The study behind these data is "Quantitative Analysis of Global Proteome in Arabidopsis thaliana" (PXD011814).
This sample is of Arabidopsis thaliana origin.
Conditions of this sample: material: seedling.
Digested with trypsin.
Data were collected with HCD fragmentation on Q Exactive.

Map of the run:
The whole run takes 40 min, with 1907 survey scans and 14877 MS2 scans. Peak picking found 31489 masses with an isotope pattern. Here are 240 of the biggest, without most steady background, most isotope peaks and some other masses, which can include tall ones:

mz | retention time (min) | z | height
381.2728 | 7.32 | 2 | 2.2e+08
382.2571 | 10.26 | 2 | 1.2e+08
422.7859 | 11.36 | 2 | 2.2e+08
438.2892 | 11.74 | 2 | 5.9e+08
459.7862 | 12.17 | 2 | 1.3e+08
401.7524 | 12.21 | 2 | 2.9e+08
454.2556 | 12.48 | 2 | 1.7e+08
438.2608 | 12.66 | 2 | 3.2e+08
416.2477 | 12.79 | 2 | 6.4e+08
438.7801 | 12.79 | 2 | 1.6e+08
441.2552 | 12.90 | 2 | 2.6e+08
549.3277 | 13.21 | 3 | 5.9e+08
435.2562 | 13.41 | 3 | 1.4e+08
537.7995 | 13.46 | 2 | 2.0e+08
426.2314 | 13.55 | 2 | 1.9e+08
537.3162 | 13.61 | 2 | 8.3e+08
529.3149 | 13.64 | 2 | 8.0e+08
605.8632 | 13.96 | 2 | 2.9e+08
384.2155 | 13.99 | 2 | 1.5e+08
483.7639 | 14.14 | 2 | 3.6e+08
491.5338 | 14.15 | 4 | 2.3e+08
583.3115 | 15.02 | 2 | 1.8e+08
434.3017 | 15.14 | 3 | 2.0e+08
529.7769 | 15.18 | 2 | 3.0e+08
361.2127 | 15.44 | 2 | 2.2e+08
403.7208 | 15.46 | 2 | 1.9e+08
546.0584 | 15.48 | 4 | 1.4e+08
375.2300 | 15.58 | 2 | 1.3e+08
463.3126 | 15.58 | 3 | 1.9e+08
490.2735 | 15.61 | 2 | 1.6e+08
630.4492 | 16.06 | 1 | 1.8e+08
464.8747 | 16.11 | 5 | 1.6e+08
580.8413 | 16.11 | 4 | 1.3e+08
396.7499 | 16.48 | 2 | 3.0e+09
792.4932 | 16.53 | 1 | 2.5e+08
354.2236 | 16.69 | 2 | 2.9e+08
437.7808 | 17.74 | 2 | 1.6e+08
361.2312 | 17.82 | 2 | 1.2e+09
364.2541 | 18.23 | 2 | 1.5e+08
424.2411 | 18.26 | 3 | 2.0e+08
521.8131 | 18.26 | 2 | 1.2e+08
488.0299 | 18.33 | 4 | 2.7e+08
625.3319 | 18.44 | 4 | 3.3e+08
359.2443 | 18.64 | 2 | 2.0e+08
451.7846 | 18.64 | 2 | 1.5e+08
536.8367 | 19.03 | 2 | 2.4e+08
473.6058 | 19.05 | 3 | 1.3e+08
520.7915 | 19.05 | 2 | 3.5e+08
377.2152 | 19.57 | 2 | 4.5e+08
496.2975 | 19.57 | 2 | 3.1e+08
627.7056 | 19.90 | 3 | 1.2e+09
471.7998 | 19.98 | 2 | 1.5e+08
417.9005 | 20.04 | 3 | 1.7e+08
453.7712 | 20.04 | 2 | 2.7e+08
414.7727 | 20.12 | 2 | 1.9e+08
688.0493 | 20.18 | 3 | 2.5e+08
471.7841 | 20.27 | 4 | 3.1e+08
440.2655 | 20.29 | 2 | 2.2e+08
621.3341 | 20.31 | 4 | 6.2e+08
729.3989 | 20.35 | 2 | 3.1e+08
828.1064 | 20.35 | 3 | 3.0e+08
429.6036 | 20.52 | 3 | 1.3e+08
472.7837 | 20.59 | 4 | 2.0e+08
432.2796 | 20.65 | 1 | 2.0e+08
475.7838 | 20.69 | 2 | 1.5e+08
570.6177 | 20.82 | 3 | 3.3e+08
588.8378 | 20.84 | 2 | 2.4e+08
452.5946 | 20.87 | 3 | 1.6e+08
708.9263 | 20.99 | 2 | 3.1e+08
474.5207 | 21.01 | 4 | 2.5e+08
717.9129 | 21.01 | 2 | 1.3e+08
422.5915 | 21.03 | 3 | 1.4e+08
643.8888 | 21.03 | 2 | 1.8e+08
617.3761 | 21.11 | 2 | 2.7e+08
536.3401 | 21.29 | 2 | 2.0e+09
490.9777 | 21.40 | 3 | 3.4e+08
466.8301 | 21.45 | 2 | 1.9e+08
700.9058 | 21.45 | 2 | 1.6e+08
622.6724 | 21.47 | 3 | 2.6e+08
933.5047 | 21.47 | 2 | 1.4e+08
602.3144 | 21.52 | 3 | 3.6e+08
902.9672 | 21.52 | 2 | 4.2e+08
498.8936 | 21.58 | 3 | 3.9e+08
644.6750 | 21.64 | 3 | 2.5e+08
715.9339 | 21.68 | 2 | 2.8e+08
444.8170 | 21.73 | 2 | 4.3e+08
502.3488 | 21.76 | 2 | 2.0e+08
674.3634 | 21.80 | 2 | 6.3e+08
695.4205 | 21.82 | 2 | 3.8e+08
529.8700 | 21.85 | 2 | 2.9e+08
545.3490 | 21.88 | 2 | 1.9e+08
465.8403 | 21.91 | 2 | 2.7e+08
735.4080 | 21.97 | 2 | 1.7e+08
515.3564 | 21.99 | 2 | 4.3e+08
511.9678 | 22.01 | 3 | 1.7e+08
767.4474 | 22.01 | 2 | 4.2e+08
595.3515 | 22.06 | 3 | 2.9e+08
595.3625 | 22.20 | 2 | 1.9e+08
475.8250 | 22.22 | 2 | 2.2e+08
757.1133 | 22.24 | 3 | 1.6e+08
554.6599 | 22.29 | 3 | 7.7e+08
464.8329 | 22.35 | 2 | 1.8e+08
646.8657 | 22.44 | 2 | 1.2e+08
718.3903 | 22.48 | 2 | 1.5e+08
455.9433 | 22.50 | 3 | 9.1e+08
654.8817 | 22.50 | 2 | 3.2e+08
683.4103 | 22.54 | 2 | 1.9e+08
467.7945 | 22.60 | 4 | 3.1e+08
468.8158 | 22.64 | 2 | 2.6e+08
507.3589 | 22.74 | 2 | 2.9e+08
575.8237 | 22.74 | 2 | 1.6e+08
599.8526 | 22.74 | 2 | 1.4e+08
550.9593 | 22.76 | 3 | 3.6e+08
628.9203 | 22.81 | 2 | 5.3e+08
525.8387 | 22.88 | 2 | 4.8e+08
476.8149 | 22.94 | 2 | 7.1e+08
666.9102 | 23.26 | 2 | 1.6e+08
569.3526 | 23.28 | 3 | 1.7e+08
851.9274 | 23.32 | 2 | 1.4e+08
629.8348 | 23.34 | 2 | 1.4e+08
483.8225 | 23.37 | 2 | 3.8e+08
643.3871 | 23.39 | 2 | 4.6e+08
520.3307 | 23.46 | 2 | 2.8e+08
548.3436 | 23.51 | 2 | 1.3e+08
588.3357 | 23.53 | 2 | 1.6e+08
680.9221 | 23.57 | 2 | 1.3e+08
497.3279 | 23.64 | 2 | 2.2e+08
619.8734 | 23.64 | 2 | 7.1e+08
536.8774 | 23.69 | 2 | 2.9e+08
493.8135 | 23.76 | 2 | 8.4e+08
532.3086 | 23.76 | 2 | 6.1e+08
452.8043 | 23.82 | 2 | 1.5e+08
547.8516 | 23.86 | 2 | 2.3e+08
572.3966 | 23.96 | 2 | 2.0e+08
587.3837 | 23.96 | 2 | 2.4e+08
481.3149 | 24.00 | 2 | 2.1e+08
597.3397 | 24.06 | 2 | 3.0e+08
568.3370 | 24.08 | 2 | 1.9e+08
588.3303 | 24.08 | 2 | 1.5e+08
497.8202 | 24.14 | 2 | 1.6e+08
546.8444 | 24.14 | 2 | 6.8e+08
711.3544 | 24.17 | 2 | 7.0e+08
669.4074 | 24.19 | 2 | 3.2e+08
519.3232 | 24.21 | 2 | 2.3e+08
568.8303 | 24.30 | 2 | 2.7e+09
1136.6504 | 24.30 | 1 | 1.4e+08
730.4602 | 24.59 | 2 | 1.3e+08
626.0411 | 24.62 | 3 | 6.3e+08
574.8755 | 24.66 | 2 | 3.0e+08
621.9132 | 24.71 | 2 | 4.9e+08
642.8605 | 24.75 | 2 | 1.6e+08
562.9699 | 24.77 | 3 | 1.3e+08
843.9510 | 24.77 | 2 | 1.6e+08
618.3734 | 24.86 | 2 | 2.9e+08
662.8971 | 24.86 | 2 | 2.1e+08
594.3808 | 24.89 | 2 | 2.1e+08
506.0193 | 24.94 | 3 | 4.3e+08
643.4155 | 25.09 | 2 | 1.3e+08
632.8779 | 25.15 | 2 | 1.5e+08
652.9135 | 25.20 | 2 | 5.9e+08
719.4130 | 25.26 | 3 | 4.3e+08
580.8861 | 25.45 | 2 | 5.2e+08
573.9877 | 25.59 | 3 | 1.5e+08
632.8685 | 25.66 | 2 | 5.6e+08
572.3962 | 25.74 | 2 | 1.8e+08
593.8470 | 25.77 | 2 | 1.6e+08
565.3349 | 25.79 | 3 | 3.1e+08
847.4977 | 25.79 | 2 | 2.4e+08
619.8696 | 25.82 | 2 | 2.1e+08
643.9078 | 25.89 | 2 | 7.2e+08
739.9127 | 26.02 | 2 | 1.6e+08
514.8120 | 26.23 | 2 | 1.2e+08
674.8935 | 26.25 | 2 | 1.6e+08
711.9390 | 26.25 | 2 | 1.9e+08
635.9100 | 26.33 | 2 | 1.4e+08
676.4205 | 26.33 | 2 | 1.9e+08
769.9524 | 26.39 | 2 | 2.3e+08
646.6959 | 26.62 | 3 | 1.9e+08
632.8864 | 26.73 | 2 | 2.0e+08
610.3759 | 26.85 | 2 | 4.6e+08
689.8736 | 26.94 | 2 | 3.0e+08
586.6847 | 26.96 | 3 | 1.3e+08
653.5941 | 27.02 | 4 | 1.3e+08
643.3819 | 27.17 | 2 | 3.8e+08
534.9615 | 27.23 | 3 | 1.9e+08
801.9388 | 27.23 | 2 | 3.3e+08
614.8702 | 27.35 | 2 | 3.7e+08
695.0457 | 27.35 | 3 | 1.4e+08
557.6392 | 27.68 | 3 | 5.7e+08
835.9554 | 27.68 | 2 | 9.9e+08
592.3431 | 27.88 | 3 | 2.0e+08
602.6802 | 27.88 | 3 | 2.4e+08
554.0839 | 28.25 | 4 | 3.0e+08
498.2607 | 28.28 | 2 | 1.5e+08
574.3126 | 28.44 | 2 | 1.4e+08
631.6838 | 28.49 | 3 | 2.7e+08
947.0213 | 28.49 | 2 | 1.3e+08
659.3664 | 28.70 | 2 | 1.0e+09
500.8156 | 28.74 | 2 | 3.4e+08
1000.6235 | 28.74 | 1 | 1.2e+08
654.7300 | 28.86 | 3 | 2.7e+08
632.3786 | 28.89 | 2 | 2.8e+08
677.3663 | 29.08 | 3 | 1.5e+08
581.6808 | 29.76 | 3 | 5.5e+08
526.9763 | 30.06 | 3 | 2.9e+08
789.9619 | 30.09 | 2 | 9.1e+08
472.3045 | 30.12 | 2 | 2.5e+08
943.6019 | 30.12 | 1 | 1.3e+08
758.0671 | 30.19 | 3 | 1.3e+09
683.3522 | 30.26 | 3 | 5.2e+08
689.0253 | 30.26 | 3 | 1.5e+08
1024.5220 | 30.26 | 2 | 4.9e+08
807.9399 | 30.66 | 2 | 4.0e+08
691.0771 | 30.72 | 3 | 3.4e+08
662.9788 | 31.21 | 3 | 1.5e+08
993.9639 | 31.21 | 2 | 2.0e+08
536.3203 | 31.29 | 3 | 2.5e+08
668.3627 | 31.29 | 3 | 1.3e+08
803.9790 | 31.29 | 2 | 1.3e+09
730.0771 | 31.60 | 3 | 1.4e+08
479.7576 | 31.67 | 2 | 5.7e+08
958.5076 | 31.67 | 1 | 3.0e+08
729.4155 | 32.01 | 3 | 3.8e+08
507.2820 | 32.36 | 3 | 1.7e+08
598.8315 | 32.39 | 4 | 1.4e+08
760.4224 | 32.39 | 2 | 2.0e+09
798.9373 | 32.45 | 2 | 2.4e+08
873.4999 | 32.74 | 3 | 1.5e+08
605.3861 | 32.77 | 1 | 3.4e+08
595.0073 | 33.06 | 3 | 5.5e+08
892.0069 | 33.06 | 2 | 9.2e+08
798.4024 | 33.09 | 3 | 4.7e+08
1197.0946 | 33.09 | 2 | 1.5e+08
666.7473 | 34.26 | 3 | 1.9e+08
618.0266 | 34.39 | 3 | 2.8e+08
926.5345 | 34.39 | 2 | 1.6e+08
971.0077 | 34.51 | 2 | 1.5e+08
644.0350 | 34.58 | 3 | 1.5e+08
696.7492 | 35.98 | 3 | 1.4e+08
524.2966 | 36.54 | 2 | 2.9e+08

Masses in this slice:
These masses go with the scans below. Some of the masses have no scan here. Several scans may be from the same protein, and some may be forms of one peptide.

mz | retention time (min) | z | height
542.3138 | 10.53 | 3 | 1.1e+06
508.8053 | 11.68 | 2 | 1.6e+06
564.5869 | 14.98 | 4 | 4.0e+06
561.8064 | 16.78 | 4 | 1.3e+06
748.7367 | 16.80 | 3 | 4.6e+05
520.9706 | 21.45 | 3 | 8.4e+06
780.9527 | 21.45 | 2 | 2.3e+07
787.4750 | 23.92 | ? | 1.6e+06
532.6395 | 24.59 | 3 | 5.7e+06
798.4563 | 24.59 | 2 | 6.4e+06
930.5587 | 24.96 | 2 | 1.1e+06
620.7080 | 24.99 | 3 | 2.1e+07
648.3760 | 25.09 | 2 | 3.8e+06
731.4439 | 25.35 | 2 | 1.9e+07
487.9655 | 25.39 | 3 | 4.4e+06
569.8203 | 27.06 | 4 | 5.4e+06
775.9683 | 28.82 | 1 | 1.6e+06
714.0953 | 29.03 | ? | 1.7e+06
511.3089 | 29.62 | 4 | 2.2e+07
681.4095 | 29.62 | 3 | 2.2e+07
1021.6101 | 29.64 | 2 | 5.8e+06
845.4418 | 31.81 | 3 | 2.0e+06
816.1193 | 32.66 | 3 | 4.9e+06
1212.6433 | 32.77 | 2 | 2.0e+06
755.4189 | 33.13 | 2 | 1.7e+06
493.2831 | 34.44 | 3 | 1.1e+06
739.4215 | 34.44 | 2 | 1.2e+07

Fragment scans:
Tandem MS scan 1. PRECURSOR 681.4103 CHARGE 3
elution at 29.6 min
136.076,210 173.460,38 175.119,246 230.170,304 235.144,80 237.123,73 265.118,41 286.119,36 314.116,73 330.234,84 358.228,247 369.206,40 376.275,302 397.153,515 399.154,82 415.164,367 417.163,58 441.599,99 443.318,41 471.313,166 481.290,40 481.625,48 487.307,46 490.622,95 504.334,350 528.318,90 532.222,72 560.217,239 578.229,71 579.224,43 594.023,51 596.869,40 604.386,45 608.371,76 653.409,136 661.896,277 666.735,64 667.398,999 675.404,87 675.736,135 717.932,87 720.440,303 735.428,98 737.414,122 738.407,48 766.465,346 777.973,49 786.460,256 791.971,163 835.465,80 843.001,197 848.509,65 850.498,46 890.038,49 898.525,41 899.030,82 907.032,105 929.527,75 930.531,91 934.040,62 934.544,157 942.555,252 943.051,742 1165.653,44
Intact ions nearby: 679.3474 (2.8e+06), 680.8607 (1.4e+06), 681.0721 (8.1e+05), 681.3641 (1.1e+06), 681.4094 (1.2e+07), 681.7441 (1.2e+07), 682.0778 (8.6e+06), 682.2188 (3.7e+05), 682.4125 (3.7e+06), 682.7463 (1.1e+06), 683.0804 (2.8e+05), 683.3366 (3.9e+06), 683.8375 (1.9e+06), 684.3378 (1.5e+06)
Matches:
1. [+229.1629]-QIHEIK[+229.1629]DFLLTAR (prob. 0.99)
Identified fragments:
mz,ion
175.119,y1+
720.440,y6+
835.465,y7+
596.869,y8++
653.409,y9++
717.932,y10++
786.460,y11++
843.001,y12++
358.228,b1+
471.313,b2+
608.371,b3+
737.414,b4+
369.206,b4++
850.498,b5+
604.386,b6++
661.896,b7++
735.428,b8++
791.971,b9++
848.509,b10++
899.030,b11++
934.544,b12++
890.038,b11-H2O++
330.234,a1+
443.318,a2+
675.404,precursor-H2O+++
675.736,precursor-NH3+++
230.170,intact tag

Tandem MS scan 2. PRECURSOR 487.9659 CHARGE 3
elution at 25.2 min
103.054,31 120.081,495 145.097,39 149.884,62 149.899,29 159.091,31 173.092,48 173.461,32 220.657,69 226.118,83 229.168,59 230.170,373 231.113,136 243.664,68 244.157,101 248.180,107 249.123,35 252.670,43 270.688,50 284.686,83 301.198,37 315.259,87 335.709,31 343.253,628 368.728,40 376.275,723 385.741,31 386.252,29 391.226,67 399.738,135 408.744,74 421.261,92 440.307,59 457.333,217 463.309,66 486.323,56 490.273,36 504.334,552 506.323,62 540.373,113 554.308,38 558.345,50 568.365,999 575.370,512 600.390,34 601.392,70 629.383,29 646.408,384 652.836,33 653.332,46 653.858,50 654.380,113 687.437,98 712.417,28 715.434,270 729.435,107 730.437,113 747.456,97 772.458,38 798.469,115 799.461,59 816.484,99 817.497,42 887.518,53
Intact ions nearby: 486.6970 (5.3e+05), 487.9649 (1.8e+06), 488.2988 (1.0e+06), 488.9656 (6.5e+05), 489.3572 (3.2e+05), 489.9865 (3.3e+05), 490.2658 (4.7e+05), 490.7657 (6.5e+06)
Matches:
1. [+229.1629]-LPQFTAAQK[+229.1629] (prob. 0.99)
Identified fragments:
mz,ion
376.275,y1+
504.334,y2+
252.670,y2++
575.370,y3+
646.408,y4+
747.456,y5+
343.253,b1+
440.307,b2+
568.365,b3+
715.434,b4+
816.484,b5+
887.518,b6+
486.323,y2-H2O+
244.157,y2-NH3++
558.345,y3-NH3+
629.383,y4-NH3+
798.469,b5-H2O+
799.461,b5-NH3+
315.259,a1+
540.373,a3+
687.437,a4+
145.097,TA-CO internal
173.092,TA internal
226.118,PQ internal
231.113,FT-H2O internal
249.123,FT internal
120.081,immonium F
230.170,intact tag

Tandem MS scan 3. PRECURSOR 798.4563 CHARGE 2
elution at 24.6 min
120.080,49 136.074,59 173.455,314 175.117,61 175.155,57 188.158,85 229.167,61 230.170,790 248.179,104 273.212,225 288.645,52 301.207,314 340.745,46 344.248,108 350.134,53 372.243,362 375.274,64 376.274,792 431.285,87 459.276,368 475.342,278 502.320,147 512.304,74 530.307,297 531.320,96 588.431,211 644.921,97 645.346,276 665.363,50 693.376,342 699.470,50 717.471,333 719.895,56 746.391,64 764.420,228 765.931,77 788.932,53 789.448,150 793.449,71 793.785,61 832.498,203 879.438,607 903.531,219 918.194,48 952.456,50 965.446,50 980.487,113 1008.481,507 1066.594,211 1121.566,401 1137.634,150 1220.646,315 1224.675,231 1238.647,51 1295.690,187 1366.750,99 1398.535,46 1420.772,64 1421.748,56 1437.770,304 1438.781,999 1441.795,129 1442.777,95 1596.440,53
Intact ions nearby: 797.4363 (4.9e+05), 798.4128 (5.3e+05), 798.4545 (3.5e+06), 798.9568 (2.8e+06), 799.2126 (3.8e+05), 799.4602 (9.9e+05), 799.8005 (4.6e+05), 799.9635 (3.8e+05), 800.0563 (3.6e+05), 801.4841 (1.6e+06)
Matches:
1. [+229.1629]-AASAYADELVK[+229.1629] (prob. 0.99)
Identified fragments:
mz,ion
376.274,y1+
475.342,y2+
588.431,y3+
717.471,y4+
832.498,y5+
903.531,y6+
1066.594,y7+
1137.634,y8+
1224.675,y9+
1295.690,y10+
301.207,b1+
372.243,b2+
459.276,b3+
530.307,b4+
693.376,b5+
764.420,b6+
879.438,b7+
1008.481,b8+
1121.566,b9+
1220.646,b10+
699.470,y4-H2O+
512.304,b4-H2O+
746.391,b6-H2O+
273.212,a1+
344.248,a2+
431.285,a3+
502.320,a4+
980.487,a8+
789.448,precursor-H2O++
350.134,YAD internal
136.074,immonium Y
230.170,intact tag

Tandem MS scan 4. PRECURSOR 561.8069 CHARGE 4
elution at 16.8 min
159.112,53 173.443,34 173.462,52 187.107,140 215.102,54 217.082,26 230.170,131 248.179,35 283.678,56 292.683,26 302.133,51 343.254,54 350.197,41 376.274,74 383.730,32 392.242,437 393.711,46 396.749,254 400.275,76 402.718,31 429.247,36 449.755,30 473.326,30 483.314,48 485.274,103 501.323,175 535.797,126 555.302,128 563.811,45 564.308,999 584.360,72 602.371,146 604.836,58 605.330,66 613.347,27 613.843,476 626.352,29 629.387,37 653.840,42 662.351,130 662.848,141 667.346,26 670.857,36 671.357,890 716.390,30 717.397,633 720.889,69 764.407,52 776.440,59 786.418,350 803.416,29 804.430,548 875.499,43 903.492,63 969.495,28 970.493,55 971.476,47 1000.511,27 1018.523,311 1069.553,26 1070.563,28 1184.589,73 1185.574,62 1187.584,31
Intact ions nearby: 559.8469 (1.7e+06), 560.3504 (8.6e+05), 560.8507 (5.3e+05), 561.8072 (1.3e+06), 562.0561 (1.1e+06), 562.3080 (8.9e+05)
Matches:
1. [+229.1629]-LGTTDSVDVGTADHNRK[+229.1629] (prob. 0.99)
Identified fragments:
mz,ion
376.274,y1+
392.242,y4++
449.755,y5++
485.274,y6++
535.797,y7++
564.308,y8++
613.843,y9++
671.357,y10++
720.889,y11++
764.407,y12++
343.254,b1+
400.275,b2+
501.323,b3+
602.371,b4+
717.397,b5+
804.430,b6+
903.492,b7+
1018.523,b8+
629.387,y3-NH3+
383.730,y4-NH3++
555.302,y8-H2O++
604.836,y9-H2O++
605.330,y9-NH3++
662.351,y10-H2O++
662.848,y10-NH3++
483.314,b3-H2O+
584.360,b4-H2O+
786.418,b6-H2O+
1000.511,b8-H2O+
473.326,a3+
875.499,a7+
159.112,SV-CO internal
187.107,SV internal
215.102,VD internal
217.082,TD internal
302.133,DSV internal
230.170,intact tag

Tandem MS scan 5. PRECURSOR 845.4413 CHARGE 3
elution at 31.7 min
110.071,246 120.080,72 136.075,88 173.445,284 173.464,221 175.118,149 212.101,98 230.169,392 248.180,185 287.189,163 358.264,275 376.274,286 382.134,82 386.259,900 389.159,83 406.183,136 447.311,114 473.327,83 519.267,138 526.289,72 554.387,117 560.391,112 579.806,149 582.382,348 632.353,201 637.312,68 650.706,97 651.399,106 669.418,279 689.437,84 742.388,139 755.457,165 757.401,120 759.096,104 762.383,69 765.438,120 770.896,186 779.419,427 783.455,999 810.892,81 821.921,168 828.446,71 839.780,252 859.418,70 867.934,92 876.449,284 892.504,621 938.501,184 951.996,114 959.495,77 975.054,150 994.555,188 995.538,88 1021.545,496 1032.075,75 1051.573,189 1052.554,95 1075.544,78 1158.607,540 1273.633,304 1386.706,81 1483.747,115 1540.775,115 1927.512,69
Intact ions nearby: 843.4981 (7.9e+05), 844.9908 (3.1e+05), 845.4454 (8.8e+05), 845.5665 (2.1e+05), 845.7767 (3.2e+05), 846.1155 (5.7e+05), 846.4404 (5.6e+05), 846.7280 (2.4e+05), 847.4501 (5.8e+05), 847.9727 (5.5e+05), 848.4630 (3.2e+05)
Matches:
1. [+229.1629]-GVPVSNPNGPLDHELFLLC[+57.0215]AR (prob. 0.90)
Identified fragments:
mz,ion
175.118,y1+
406.183,y3+
519.267,y4+
632.353,y5+
779.419,y6+
892.504,y7+
1021.545,y8+
1158.607,y9+
579.806,y9++
1273.633,y10+
637.312,y10++
1386.706,y11+
1483.747,y12+
742.388,y12++
1540.775,y13+
770.896,y13++
876.449,y15++
287.189,b1+
386.259,b2+
582.382,b4+
669.418,b5+
783.455,b6+
994.555,b8+
1051.573,b9+
757.401,b13++
821.921,b14++
951.996,b16++
389.159,y3-NH3+
762.383,y6-NH3+
867.934,y15-NH3++
651.399,b5-H2O+
765.438,b6-H2O+
358.264,a2+
554.387,a4+
755.457,a6+
839.780,precursor-NH3+++
212.101,NP internal
382.134,DHE internal
110.071,immonium H
120.080,immonium F
230.169,intact tag

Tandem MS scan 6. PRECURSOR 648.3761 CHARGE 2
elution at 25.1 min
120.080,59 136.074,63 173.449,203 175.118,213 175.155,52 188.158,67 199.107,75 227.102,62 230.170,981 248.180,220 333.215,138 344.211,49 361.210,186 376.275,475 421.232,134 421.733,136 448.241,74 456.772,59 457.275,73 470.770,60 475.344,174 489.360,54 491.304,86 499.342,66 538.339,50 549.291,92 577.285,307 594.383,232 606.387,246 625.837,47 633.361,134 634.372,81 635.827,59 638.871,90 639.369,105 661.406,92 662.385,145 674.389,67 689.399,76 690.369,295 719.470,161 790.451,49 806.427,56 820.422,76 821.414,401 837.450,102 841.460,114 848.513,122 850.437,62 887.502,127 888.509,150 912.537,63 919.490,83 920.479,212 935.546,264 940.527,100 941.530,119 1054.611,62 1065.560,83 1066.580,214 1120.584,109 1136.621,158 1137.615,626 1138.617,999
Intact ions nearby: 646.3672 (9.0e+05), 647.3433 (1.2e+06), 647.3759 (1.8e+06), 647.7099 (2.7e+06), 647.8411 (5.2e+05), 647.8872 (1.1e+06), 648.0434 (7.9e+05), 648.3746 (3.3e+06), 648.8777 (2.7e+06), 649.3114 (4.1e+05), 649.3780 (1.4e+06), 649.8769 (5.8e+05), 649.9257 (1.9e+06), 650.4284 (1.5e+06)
Matches:
1. [+229.1629]-MSEIMVK[+229.1629] (prob. 0.99)
Identified fragments:
mz,ion
376.275,y1+
475.344,y2+
606.387,y3+
719.470,y4+
848.513,y5+
935.546,y6+
361.210,b1+
448.241,b2+
577.285,b3+
690.369,b4+
821.414,b5+
920.479,b6+
333.215,a1+
549.291,a3+
639.369,precursor-H2O++
230.170,intact tag

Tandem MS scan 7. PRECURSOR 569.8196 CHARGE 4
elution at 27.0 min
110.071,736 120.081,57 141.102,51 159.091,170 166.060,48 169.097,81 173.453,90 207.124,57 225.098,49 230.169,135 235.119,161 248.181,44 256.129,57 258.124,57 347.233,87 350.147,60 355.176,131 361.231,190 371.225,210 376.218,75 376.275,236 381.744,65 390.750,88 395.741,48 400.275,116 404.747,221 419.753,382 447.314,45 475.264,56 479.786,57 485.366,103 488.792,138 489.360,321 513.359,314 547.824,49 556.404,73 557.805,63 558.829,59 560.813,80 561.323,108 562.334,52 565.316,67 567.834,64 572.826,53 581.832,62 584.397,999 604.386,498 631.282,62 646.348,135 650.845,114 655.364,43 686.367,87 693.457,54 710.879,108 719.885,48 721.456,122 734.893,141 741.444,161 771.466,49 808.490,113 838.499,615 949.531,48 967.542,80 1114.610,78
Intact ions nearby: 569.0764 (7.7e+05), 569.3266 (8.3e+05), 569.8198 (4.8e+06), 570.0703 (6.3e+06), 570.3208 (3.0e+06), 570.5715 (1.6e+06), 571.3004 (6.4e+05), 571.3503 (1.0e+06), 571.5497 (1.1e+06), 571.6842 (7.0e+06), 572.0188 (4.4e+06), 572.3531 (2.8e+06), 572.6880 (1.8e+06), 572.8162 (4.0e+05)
Matches:
1. [+229.1629]-IGIAHSPAWFEPHDLK[+229.1629] (prob. 0.99)
Identified fragments:
mz,ion
376.275,y1+
489.360,y2+
604.386,y3+
741.444,y4+
371.225,y4++
838.499,y5+
419.753,y5++
967.542,y6+
1114.610,y7+
557.805,y7++
650.845,y8++
686.367,y9++
734.893,y10++
400.275,b2+
513.359,b3+
584.397,b4+
721.456,b5+
361.231,b5++
808.490,b6+
404.747,b6++
488.792,b8++
581.832,b9++
655.364,b10++
719.885,b11++
949.531,y6-H2O+
475.264,y6-H2O++
395.741,b6-H2O++
479.786,b8-H2O++
572.826,b9-H2O++
710.879,b11-H2O++
485.366,a3+
556.404,a4+
693.457,a5+
565.316,precursor-H2O++++
141.102,PA-CO internal
169.097,PA internal
207.124,PH-CO internal
225.098,HS internal
235.119,PH internal
256.129,SPA internal
258.124,AW internal
350.147,PHD internal
355.176,PAW internal
110.071,immonium H
120.081,immonium F
159.091,immonium W
230.169,intact tag

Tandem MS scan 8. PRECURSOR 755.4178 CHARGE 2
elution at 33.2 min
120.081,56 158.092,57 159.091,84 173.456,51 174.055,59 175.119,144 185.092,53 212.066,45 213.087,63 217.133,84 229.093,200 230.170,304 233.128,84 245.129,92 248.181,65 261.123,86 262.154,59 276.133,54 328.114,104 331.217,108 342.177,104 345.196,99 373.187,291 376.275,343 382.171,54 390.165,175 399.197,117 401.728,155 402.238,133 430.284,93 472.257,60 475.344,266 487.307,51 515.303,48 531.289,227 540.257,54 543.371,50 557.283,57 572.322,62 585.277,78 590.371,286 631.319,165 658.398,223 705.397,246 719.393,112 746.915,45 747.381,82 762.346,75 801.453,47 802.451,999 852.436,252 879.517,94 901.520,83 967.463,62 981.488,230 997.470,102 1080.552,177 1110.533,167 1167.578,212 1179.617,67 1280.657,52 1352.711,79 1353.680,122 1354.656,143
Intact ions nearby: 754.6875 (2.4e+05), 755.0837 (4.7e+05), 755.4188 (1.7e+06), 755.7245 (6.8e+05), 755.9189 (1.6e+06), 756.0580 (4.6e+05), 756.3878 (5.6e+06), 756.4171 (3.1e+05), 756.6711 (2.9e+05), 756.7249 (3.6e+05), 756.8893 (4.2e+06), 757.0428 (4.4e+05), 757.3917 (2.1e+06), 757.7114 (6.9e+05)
Matches:
1. [+229.1629]-TVLDFGW[+31.9898]IAAR (prob. 0.60)
2. other (prob. 0.40)
Identified fragments:
mz,ion
175.119,y1+
852.436,y7+
967.463,y8+
1179.617,y10+
331.217,b1+
430.284,b2+
543.371,b3+
658.398,b4+
1080.552,b7+
158.092,y1-NH3+
631.319,y5-NH3+
120.081,immonium F
159.091,immonium W
230.170,intact tag

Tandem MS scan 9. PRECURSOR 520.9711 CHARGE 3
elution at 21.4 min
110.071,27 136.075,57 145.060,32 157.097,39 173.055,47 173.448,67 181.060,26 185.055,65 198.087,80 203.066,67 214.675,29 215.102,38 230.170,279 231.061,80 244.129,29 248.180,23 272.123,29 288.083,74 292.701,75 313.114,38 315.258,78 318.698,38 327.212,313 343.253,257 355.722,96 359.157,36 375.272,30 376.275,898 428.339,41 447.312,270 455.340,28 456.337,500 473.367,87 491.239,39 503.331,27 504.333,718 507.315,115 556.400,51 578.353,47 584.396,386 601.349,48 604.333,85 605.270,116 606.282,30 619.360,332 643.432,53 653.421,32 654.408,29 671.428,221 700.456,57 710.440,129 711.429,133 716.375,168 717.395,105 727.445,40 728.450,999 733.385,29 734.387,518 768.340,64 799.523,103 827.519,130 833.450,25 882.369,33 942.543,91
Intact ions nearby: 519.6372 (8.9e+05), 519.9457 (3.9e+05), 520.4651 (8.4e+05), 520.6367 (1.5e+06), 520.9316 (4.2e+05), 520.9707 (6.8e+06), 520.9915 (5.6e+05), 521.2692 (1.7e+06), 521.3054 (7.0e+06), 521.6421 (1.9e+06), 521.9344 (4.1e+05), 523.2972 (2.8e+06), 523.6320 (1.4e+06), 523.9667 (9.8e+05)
Matches:
1. [+229.1629]-LIQSGVDDGAK[+229.1629] (prob. 0.99)
Identified fragments:
mz,ion
376.275,y1+
447.312,y2+
504.333,y3+
619.360,y4+
734.387,y5+
833.450,y6+
343.253,b1+
456.337,b2+
584.396,b3+
671.428,b4+
728.450,b5+
827.519,b6+
942.543,b7+
601.349,y4-H2O+
716.375,y5-H2O+
653.421,b4-H2O+
710.440,b5-H2O+
711.429,b5-NH3+
315.258,a1+
428.339,a2+
556.400,a3+
643.432,a4+
700.456,a5+
799.523,a6+
145.060,SG internal
157.097,GV internal
173.055,DG internal
203.066,DD-CO internal
215.102,VD internal
231.061,DD internal
244.129,SGV internal
272.123,GVD internal
288.083,DDG internal
359.157,SGVD internal
230.170,intact tag

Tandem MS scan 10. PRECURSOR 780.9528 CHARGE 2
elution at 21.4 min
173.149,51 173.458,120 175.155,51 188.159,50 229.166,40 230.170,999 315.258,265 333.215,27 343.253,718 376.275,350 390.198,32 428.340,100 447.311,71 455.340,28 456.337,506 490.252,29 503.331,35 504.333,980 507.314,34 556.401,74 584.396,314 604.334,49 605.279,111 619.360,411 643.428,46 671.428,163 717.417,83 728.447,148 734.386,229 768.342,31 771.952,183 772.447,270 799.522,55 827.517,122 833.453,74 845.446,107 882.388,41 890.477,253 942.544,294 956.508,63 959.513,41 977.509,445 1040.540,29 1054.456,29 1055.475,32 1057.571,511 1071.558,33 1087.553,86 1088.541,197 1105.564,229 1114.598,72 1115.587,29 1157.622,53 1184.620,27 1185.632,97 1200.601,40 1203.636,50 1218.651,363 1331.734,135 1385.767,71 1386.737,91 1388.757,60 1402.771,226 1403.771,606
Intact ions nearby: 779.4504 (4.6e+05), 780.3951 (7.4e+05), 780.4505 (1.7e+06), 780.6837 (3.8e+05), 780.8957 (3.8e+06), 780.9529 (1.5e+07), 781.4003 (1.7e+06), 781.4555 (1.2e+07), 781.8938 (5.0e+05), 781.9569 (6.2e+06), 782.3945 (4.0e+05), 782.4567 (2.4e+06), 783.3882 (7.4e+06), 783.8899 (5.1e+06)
The same neutral mass as scan 9, in a different charge state and at about the same time. The peaks in common include that scan's b6+, b7+, y1+, y2+, y3+, y4+, y5+ and y6+.
Matches:
1. [+229.1629]-LIQSGVDDGAK[+229.1629] (prob. 0.99)
Identified fragments:
mz,ion
376.275,y1+
447.311,y2+
504.333,y3+
619.360,y4+
734.386,y5+
833.453,y6+
890.477,y7+
977.509,y8+
1105.564,y9+
1218.651,y10+
343.253,b1+
456.337,b2+
584.396,b3+
671.428,b4+
728.447,b5+
827.517,b6+
942.544,b7+
1057.571,b8+
1114.598,b9+
1185.632,b10+
1087.553,y9-H2O+
1088.541,y9-NH3+
1040.540,b8-NH3+
315.258,a1+
428.340,a2+
556.401,a3+
643.428,a4+
799.522,a6+
771.952,precursor-H2O++
230.170,intact tag
772.447,precursor-H2O++ M+1

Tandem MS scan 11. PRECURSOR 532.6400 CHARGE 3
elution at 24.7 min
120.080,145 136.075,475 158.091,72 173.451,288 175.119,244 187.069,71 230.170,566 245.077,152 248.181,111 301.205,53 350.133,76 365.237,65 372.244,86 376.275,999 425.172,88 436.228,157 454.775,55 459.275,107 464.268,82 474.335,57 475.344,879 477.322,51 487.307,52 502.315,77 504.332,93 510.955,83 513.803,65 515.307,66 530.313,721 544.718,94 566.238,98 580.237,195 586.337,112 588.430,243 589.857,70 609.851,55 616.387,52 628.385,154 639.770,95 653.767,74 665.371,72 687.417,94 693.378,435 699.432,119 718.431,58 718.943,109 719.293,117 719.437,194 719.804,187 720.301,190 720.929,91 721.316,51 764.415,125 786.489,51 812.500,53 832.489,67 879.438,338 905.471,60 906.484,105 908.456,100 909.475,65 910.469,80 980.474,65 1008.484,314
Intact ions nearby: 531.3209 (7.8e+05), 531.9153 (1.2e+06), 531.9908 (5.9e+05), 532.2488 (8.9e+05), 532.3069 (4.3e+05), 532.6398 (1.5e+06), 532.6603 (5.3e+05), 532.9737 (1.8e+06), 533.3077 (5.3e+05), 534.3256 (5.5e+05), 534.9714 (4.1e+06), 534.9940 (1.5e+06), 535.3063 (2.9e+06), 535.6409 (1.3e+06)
Same neutral mass as scan 3, at another charge and at about the same time. The peaks in common include that scan's b5+, b6+, b7+, b8+, y1+, y2+, y3+ and y5+.
Matches:
1. [+229.1629]-AASAYADELVK[+229.1629] (prob. 0.99)
Identified fragments:
mz,ion
376.275,y1+
475.344,y2+
588.430,y3+
832.489,y5+
301.205,b1+
372.244,b2+
459.275,b3+
530.313,b4+
693.378,b5+
764.415,b6+
879.438,b7+
1008.484,b8+
502.315,a4+
187.069,AD internal
245.077,DE internal
350.133,YAD internal
136.075,immonium Y
230.170,intact tag

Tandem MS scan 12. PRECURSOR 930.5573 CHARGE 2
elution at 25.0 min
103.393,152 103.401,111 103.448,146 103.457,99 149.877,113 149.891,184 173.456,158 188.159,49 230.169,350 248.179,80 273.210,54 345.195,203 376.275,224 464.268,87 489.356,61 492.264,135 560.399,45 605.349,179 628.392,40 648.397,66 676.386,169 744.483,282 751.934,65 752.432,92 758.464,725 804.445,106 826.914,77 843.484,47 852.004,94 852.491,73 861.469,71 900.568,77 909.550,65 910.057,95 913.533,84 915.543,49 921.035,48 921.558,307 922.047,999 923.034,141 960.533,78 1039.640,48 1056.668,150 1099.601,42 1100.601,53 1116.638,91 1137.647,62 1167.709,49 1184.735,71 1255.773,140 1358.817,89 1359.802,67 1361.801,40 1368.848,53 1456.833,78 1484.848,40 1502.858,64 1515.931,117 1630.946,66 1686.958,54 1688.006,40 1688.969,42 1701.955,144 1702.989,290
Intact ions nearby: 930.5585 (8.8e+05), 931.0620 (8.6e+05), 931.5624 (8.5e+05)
Matches:
1. [+229.1629]-DFLAQGVRPSALK[+229.1629] (prob. 0.99)
Identified fragments:
mz,ion
376.275,y1+
489.356,y2+
560.399,y3+
744.483,y5+
900.568,y6+
1056.668,y8+
1184.735,y9+
1255.773,y10+
628.392,y10++
1368.848,y11+
1515.931,y12+
758.464,y12++
345.195,b1+
492.264,b2+
605.349,b3+
676.386,b4+
804.445,b5+
861.469,b6+
960.533,b7+
1116.638,b8+
1484.848,b12+
1039.640,y8-NH3+
1167.709,y9-NH3+
1099.601,b8-NH3+
464.268,a2+
921.558,precursor-H2O++
922.047,precursor-NH3++
230.169,intact tag
1100.601,b8-NH3+ M+1

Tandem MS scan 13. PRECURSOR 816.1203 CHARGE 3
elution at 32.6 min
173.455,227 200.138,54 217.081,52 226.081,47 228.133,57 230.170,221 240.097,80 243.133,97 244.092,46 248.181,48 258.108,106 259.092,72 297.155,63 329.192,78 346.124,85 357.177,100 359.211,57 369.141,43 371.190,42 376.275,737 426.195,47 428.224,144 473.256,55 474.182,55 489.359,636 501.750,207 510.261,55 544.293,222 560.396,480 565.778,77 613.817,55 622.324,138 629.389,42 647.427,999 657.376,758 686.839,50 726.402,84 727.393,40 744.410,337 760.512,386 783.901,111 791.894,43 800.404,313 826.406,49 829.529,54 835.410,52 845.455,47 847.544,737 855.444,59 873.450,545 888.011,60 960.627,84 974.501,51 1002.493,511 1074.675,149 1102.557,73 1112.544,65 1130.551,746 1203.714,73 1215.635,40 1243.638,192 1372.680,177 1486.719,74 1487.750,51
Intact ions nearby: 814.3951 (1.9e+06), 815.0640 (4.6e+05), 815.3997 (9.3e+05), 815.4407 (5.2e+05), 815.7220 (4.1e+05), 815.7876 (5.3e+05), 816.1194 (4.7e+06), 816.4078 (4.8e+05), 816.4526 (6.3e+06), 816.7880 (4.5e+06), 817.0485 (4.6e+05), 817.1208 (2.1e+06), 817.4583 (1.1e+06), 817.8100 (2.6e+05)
Matches:
1. [+229.1629]-ENALSEEQLENLSLSAIK[+229.1629] (prob. 0.99)
Identified fragments:
mz,ion
376.275,y1+
489.359,y2+
560.396,y3+
647.427,y4+
760.512,y5+
847.544,y6+
960.627,y7+
1074.675,y8+
1203.714,y9+
359.211,b1+
473.256,b2+
544.293,b3+
657.376,b4+
744.410,b5+
873.450,b6+
1002.493,b7+
1130.551,b8+
1243.638,b9+
1372.680,b10+
1486.719,b11+
829.529,y6-H2O+
726.402,b5-H2O+
855.444,b6-H2O+
1112.544,b8-H2O+
845.455,a6+
974.501,a7+
1102.557,a8+
1215.635,a9+
200.138,NL-CO internal
217.081,SE internal
226.081,EN-H2O internal
228.133,NL internal
240.097,EQ-H2O internal
243.133,LE internal
244.092,EN internal
258.108,EQ internal
259.092,EE internal
346.124,SEE internal
357.177,LEN internal
371.190,EQL internal
474.182,SEEQ internal
230.170,intact tag

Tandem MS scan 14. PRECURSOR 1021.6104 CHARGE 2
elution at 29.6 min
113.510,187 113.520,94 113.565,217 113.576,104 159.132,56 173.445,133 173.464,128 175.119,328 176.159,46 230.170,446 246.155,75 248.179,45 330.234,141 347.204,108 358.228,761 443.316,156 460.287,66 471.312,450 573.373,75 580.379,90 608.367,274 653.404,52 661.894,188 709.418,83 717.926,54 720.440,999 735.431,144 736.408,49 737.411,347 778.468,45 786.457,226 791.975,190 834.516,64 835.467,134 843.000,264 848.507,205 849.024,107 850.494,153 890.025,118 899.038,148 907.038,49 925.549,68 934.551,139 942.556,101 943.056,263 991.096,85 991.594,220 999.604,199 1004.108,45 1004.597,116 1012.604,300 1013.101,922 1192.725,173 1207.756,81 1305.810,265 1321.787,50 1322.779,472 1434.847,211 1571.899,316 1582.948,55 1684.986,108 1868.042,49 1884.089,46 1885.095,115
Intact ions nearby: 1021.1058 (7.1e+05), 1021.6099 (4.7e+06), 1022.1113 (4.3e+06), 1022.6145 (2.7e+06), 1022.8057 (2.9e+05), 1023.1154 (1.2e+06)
The same neutral mass as scan 1, in a different charge state and at about the same time. The peaks in common include scan 1's b12++, y1+, y6+, y7+, y9++, y10++, y11++ and y12++.
Matches:
1. [+229.1629]-QIHEIK[+229.1629]DFLLTAR (prob. 0.99)
Identified fragments:
mz,ion
175.119,y1+
246.155,y2+
347.204,y3+
460.287,y4+
573.373,y5+
720.440,y6+
835.467,y7+
1192.725,y8+
1305.810,y9+
653.404,y9++
1434.847,y10+
717.926,y10++
1571.899,y11+
786.457,y11++
1684.986,y12+
843.000,y12++
358.228,b1+
471.312,b2+
608.367,b3+
737.411,b4+
850.494,b5+
1207.756,b6+
1322.779,b7+
661.894,b7++
735.431,b8++
1582.948,b9+
791.975,b9++
848.507,b10++
899.038,b11++
934.551,b12++
709.418,y10-NH3++
890.025,b11-H2O++
925.549,b12-H2O++
330.234,a1+
443.316,a2+
580.379,a3+
1012.604,precursor-H2O++
1013.101,precursor-NH3++
230.170,intact tag

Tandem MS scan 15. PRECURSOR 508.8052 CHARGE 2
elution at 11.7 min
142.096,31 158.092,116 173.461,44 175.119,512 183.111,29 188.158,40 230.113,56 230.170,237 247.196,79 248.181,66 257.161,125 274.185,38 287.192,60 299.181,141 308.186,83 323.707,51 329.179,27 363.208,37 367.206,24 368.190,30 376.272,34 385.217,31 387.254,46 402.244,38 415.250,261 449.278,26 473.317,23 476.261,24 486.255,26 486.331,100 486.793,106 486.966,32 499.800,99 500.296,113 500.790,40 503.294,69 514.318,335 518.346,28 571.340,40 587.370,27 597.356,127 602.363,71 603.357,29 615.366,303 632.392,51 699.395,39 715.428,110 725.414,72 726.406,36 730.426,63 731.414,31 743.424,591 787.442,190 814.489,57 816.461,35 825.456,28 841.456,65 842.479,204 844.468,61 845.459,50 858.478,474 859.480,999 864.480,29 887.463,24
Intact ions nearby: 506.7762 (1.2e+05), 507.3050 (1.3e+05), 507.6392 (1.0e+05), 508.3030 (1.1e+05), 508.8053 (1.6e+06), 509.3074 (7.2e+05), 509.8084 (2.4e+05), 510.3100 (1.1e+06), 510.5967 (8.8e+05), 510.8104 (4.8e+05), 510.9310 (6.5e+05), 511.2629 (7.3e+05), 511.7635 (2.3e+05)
Matches:
1. [+229.1629]-GQVTQVR (prob. 0.99)
Identified fragments:
mz,ion
175.119,y1+
274.185,y2+
402.244,y3+
503.294,y4+
602.363,y5+
730.426,y6+
287.192,b1+
415.250,b2+
514.318,b3+
615.366,b4+
743.424,b5+
158.092,y1-NH3+
257.161,y2-NH3+
385.217,y3-NH3+
597.356,b4-H2O+
725.414,b5-H2O+
726.406,b5-NH3+
825.456,b6-NH3+
387.254,a2+
486.331,a3+
587.370,a4+
715.428,a5+
499.800,precursor-H2O++
500.296,precursor-NH3++
230.113,TQ internal
329.179,QVT internal
230.170,intact tag

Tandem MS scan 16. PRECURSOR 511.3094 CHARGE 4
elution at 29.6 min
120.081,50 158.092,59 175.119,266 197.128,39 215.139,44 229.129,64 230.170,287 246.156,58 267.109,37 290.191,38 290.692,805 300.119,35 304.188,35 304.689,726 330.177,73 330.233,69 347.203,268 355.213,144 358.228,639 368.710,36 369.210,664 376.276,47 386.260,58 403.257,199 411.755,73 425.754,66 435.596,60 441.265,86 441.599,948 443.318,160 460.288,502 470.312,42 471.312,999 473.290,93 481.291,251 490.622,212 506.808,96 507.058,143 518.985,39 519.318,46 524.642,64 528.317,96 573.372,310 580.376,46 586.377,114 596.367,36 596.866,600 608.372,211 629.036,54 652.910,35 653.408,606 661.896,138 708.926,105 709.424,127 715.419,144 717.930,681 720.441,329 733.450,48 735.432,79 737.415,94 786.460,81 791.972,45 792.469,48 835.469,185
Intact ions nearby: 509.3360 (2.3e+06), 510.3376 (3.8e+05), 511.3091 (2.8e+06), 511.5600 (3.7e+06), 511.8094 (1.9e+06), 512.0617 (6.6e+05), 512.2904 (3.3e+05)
The same neutral mass as scan 1, at another charge and at about the same time. Shared peaks include scan 1's b9++, y1+, y6+, y7+, y8++, y9++, y10++ and y11++.
Matches:
1. [+229.1629]-QIHEIK[+229.1629]DFLLTAR (prob. 0.99)
Identified fragments:
mz,ion
175.119,y1+
246.156,y2+
347.203,y3+
460.288,y4+
573.372,y5+
720.441,y6+
835.469,y7+
596.866,y8++
653.408,y9++
717.930,y10++
786.460,y11++
524.642,y11+++
358.228,b1+
471.312,b2+
608.372,b3+
304.689,b3++
737.415,b4+
369.210,b4++
425.754,b5++
403.257,b6+++
661.896,b7++
441.599,b7+++
735.432,b8++
490.622,b8+++
791.972,b9++
528.317,b9+++
158.092,y1-NH3+
229.129,y2-NH3+
330.177,y3-NH3+
708.926,y10-H2O++
330.233,a1+
443.318,a2+
580.376,a3+
709.424,a4+
506.808,precursor-H2O++++
507.058,precursor-NH3++++
197.128,LT-H2O internal
215.139,LT internal
267.109,HE internal
473.290,K[+229.1629]D internal
586.377,IK[+229.1629]D internal
715.419,EIK[+229.1629]D internal
733.450,IK[+229.1629]DF internal
120.081,immonium F
230.170,intact tag
792.469,b9++ M+1

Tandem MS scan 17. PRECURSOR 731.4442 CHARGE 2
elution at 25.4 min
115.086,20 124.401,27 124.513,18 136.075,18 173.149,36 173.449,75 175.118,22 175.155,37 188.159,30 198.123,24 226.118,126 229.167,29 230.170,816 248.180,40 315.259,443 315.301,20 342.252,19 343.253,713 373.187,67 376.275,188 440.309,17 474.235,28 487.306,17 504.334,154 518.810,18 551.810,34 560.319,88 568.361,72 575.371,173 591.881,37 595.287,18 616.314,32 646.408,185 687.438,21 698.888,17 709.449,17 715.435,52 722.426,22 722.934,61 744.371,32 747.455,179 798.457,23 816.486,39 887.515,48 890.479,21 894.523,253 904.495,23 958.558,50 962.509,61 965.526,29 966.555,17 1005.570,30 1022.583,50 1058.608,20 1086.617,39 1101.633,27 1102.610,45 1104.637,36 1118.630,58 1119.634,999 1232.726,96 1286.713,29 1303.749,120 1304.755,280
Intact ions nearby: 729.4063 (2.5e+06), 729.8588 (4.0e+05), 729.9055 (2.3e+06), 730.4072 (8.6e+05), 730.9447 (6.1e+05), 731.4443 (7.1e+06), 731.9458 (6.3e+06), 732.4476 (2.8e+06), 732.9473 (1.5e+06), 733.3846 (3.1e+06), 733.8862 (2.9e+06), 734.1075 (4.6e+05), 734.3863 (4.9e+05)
The same neutral mass as scan 2, in a different charge state and at about the same time. The peaks in common include scan 2's b4+, b5+, b6+, y1+, y2+, y3+, y4+ and y5+.
Matches:
1. [+229.1629]-LPQFTAAQK[+229.1629] (prob. 0.99)
Identified fragments:
mz,ion
376.275,y1+
504.334,y2+
575.371,y3+
646.408,y4+
747.455,y5+
894.523,y6+
1022.583,y7+
1119.634,y8+
560.319,y8++
343.253,b1+
440.309,b2+
568.361,b3+
715.435,b4+
816.486,b5+
887.515,b6+
958.558,b7+
1086.617,b8+
487.306,y2-NH3+
1101.633,y8-H2O+
1102.610,y8-NH3+
551.810,y8-NH3++
315.259,a1+
687.438,a4+
722.934,precursor-NH3++
198.123,PQ-CO internal
226.118,PQ internal
373.187,PQF internal
474.235,PQFT internal
230.170,intact tag

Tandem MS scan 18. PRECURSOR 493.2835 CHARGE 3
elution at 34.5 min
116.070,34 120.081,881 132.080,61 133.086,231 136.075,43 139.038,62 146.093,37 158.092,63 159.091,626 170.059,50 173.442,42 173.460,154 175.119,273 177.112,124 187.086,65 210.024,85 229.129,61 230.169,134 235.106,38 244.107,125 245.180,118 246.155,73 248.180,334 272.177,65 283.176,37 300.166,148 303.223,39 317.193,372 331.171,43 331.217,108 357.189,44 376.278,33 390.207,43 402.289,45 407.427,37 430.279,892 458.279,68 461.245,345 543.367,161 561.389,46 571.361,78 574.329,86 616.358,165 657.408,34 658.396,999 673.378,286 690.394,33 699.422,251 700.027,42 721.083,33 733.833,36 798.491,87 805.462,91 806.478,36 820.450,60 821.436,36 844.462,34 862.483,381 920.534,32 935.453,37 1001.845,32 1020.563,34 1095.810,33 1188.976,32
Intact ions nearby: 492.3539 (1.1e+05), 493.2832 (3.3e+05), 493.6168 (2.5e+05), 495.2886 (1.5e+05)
Matches:
1. [+229.1629]-TVLDFGWIAAR (prob. 0.99)
Identified fragments:
mz,ion
175.119,y1+
246.155,y2+
317.193,y3+
616.358,y5+
673.378,y6+
820.450,y7+
331.217,b1+
430.279,b2+
543.367,b3+
658.396,b4+
805.462,b5+
862.483,b6+
158.092,y1-NH3+
229.129,y2-NH3+
300.166,y3-NH3+
844.462,b6-H2O+
303.223,a1+
402.289,a2+
244.107,GW internal
357.189,GWI internal
120.081,immonium F
159.091,immonium W
230.169,intact tag

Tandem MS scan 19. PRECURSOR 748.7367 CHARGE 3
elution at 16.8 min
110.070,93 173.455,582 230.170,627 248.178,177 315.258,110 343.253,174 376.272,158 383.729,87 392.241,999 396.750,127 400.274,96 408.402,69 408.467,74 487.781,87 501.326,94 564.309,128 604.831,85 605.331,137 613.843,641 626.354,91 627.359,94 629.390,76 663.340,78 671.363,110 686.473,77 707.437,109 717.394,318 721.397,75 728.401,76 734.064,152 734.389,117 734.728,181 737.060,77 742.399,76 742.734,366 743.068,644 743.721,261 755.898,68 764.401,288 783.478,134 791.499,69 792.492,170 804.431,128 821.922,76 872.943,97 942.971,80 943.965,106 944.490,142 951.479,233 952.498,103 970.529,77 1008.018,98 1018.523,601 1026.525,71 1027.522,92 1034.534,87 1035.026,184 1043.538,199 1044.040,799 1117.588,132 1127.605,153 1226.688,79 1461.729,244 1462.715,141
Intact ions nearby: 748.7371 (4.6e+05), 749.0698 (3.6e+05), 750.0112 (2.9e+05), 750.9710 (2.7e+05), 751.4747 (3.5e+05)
The same neutral mass as scan 4, at another charge and at about the same time. Recurring here: that scan's b6+, b8+, y1+, y4++, y8++, y9++, y10++ and y12++.
Matches:
1. [+229.1629]-LGTTDSVDVGTADHNRK[+229.1629] (prob. 0.99)
Identified fragments:
mz,ion
376.272,y1+
783.478,y4+
392.241,y4++
1127.605,y8+
564.309,y8++
1226.688,y9+
613.843,y9++
671.363,y10++
764.401,y12++
821.922,y13++
951.479,y16++
343.253,b1+
400.274,b2+
501.326,b3+
717.394,b5+
804.431,b6+
1018.523,b8+
1117.588,b9+
1461.729,b13+
629.390,y3-NH3+
383.729,y4-NH3++
952.498,y6-NH3+
604.831,y9-H2O++
605.331,y9-NH3++
755.898,y12-NH3++
942.971,y16-NH3++
315.258,a1+
742.734,precursor-H2O+++
743.068,precursor-NH3+++
110.070,immonium H
230.170,intact tag

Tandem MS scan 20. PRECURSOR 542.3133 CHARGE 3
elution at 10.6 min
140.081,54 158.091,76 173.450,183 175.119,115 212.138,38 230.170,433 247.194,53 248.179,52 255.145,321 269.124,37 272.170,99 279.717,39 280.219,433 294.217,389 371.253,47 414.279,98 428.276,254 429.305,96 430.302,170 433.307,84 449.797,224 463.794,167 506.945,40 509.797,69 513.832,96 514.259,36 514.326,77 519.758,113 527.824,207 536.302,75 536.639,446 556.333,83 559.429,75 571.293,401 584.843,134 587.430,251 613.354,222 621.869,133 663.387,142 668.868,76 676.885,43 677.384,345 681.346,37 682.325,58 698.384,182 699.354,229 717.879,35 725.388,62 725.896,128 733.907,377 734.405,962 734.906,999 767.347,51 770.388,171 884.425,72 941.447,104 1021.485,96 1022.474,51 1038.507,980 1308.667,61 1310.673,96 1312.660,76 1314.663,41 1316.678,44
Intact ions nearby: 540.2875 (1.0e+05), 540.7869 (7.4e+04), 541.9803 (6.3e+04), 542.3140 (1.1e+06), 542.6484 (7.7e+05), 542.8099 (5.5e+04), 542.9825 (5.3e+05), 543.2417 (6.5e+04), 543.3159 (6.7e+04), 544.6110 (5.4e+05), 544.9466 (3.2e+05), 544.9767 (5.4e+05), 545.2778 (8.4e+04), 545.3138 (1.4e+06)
Matches:
1. [+229.1629]-K[+229.1629]PGNAQGGGQPR (prob. 0.99)
Identified fragments:
mz,ion
175.119,y1+
272.170,y2+
571.293,y6+
699.354,y7+
770.388,y8+
884.425,y9+
941.447,y10+
1038.507,y11+
519.758,y11++
587.430,b1+
294.217,b1++
371.253,b3++
428.276,b4++
463.794,b5++
527.824,b6++
556.333,b7++
584.843,b8++
613.354,b9++
677.384,b10++
158.091,y1-NH3+
255.145,y2-NH3+
682.325,y7-NH3+
1021.485,y11-NH3+
668.868,b10-NH3++
559.429,a1+
536.302,precursor-H2O+++
536.639,precursor-NH3+++
269.124,PGN internal
230.170,intact tag

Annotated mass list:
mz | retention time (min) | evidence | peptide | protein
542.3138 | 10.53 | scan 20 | [+229.1629]-K[+229.1629]PGNAQGGGQPR | EIF4G
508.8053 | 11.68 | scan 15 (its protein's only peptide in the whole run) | [+229.1629]-GQVTQVR | TCX5 (or a close relative) (rests on one peptide)
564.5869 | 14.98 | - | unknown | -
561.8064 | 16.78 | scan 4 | [+229.1629]-LGTTDSVDVGTADHNRK[+229.1629] | BGLU21
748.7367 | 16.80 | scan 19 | [+229.1629]-LGTTDSVDVGTADHNRK[+229.1629] | BGLU21
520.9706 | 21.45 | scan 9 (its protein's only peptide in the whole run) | [+229.1629]-LIQSGVDDGAK[+229.1629] | ALDH6B2 (rests on one peptide)
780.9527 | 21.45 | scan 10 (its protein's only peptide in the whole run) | [+229.1629]-LIQSGVDDGAK[+229.1629] | ALDH6B2 (rests on one peptide)
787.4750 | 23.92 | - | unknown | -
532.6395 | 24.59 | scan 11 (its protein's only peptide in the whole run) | [+229.1629]-AASAYADELVK[+229.1629] | FBA1 (rests on one peptide)
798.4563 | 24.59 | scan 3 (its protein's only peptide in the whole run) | [+229.1629]-AASAYADELVK[+229.1629] | FBA1 (rests on one peptide)
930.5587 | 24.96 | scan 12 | [+229.1629]-DFLAQGVRPSALK[+229.1629] | BGLU21
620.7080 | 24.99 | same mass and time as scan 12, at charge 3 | [+229.1629]-DFLAQGVRPSALK[+229.1629] | BGLU21
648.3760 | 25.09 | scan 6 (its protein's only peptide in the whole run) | [+229.1629]-MSEIMVK[+229.1629] | RPS3AB (rests on one peptide)
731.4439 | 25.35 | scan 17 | [+229.1629]-LPQFTAAQK[+229.1629] | BGLU21
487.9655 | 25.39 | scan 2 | [+229.1629]-LPQFTAAQK[+229.1629] | BGLU21
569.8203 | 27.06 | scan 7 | [+229.1629]-IGIAHSPAWFEPHDLK[+229.1629] | BGLU21 (or a close relative)
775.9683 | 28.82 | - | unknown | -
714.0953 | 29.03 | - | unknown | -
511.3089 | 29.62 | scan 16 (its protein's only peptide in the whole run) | [+229.1629]-QIHEIK[+229.1629]DFLLTAR | RPL38A (rests on one peptide)
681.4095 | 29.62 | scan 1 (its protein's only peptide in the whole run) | [+229.1629]-QIHEIK[+229.1629]DFLLTAR | RPL38A (rests on one peptide)
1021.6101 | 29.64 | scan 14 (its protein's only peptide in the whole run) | [+229.1629]-QIHEIK[+229.1629]DFLLTAR | RPL38A (rests on one peptide)
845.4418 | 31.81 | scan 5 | [+229.1629]-GVPVSNPNGPLDHELFLLC[+57.0215]AR | hypothetical protein (A0A7G2DS93)
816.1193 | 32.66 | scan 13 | [+229.1629]-ENALSEEQLENLSLSAIK[+229.1629] | EIF4G
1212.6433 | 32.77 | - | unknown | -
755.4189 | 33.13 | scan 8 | [+229.1629]-TVLDFGW[+31.9898]IAAR (uncertain) | hypothetical protein (A0A7G2DS93), if the peptide is right
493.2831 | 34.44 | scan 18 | [+229.1629]-TVLDFGWIAAR | hypothetical protein (A0A7G2DS93)
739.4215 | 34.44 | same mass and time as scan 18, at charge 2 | [+229.1629]-TVLDFGWIAAR | hypothetical protein (A0A7G2DS93)

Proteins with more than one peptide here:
- Scans 2, 4, 7, 12, 17 and 19: 4 peptides of Beta-glucosidase 21 (BGLU21, Q9C525). These scans cover residues 268-283, 323-331, 425-441 and 508-520 of its 524 residues. 1 of the peptides could also come from a close relative.
- Scans 5 and 18: 2 peptides of hypothetical protein (AT9943_LOCUS730, A0A7G2DS93). These scans cover residues 482-492 and 899-919 of its 1419 residues. Scan 8 may belong here too.
- Scans 13 and 20: 2 peptides of Eukaryotic translation initiation factor 4G (EIF4G, Q76E23). These scans cover residues 69-80 and 1532-1549 of its 1727 residues.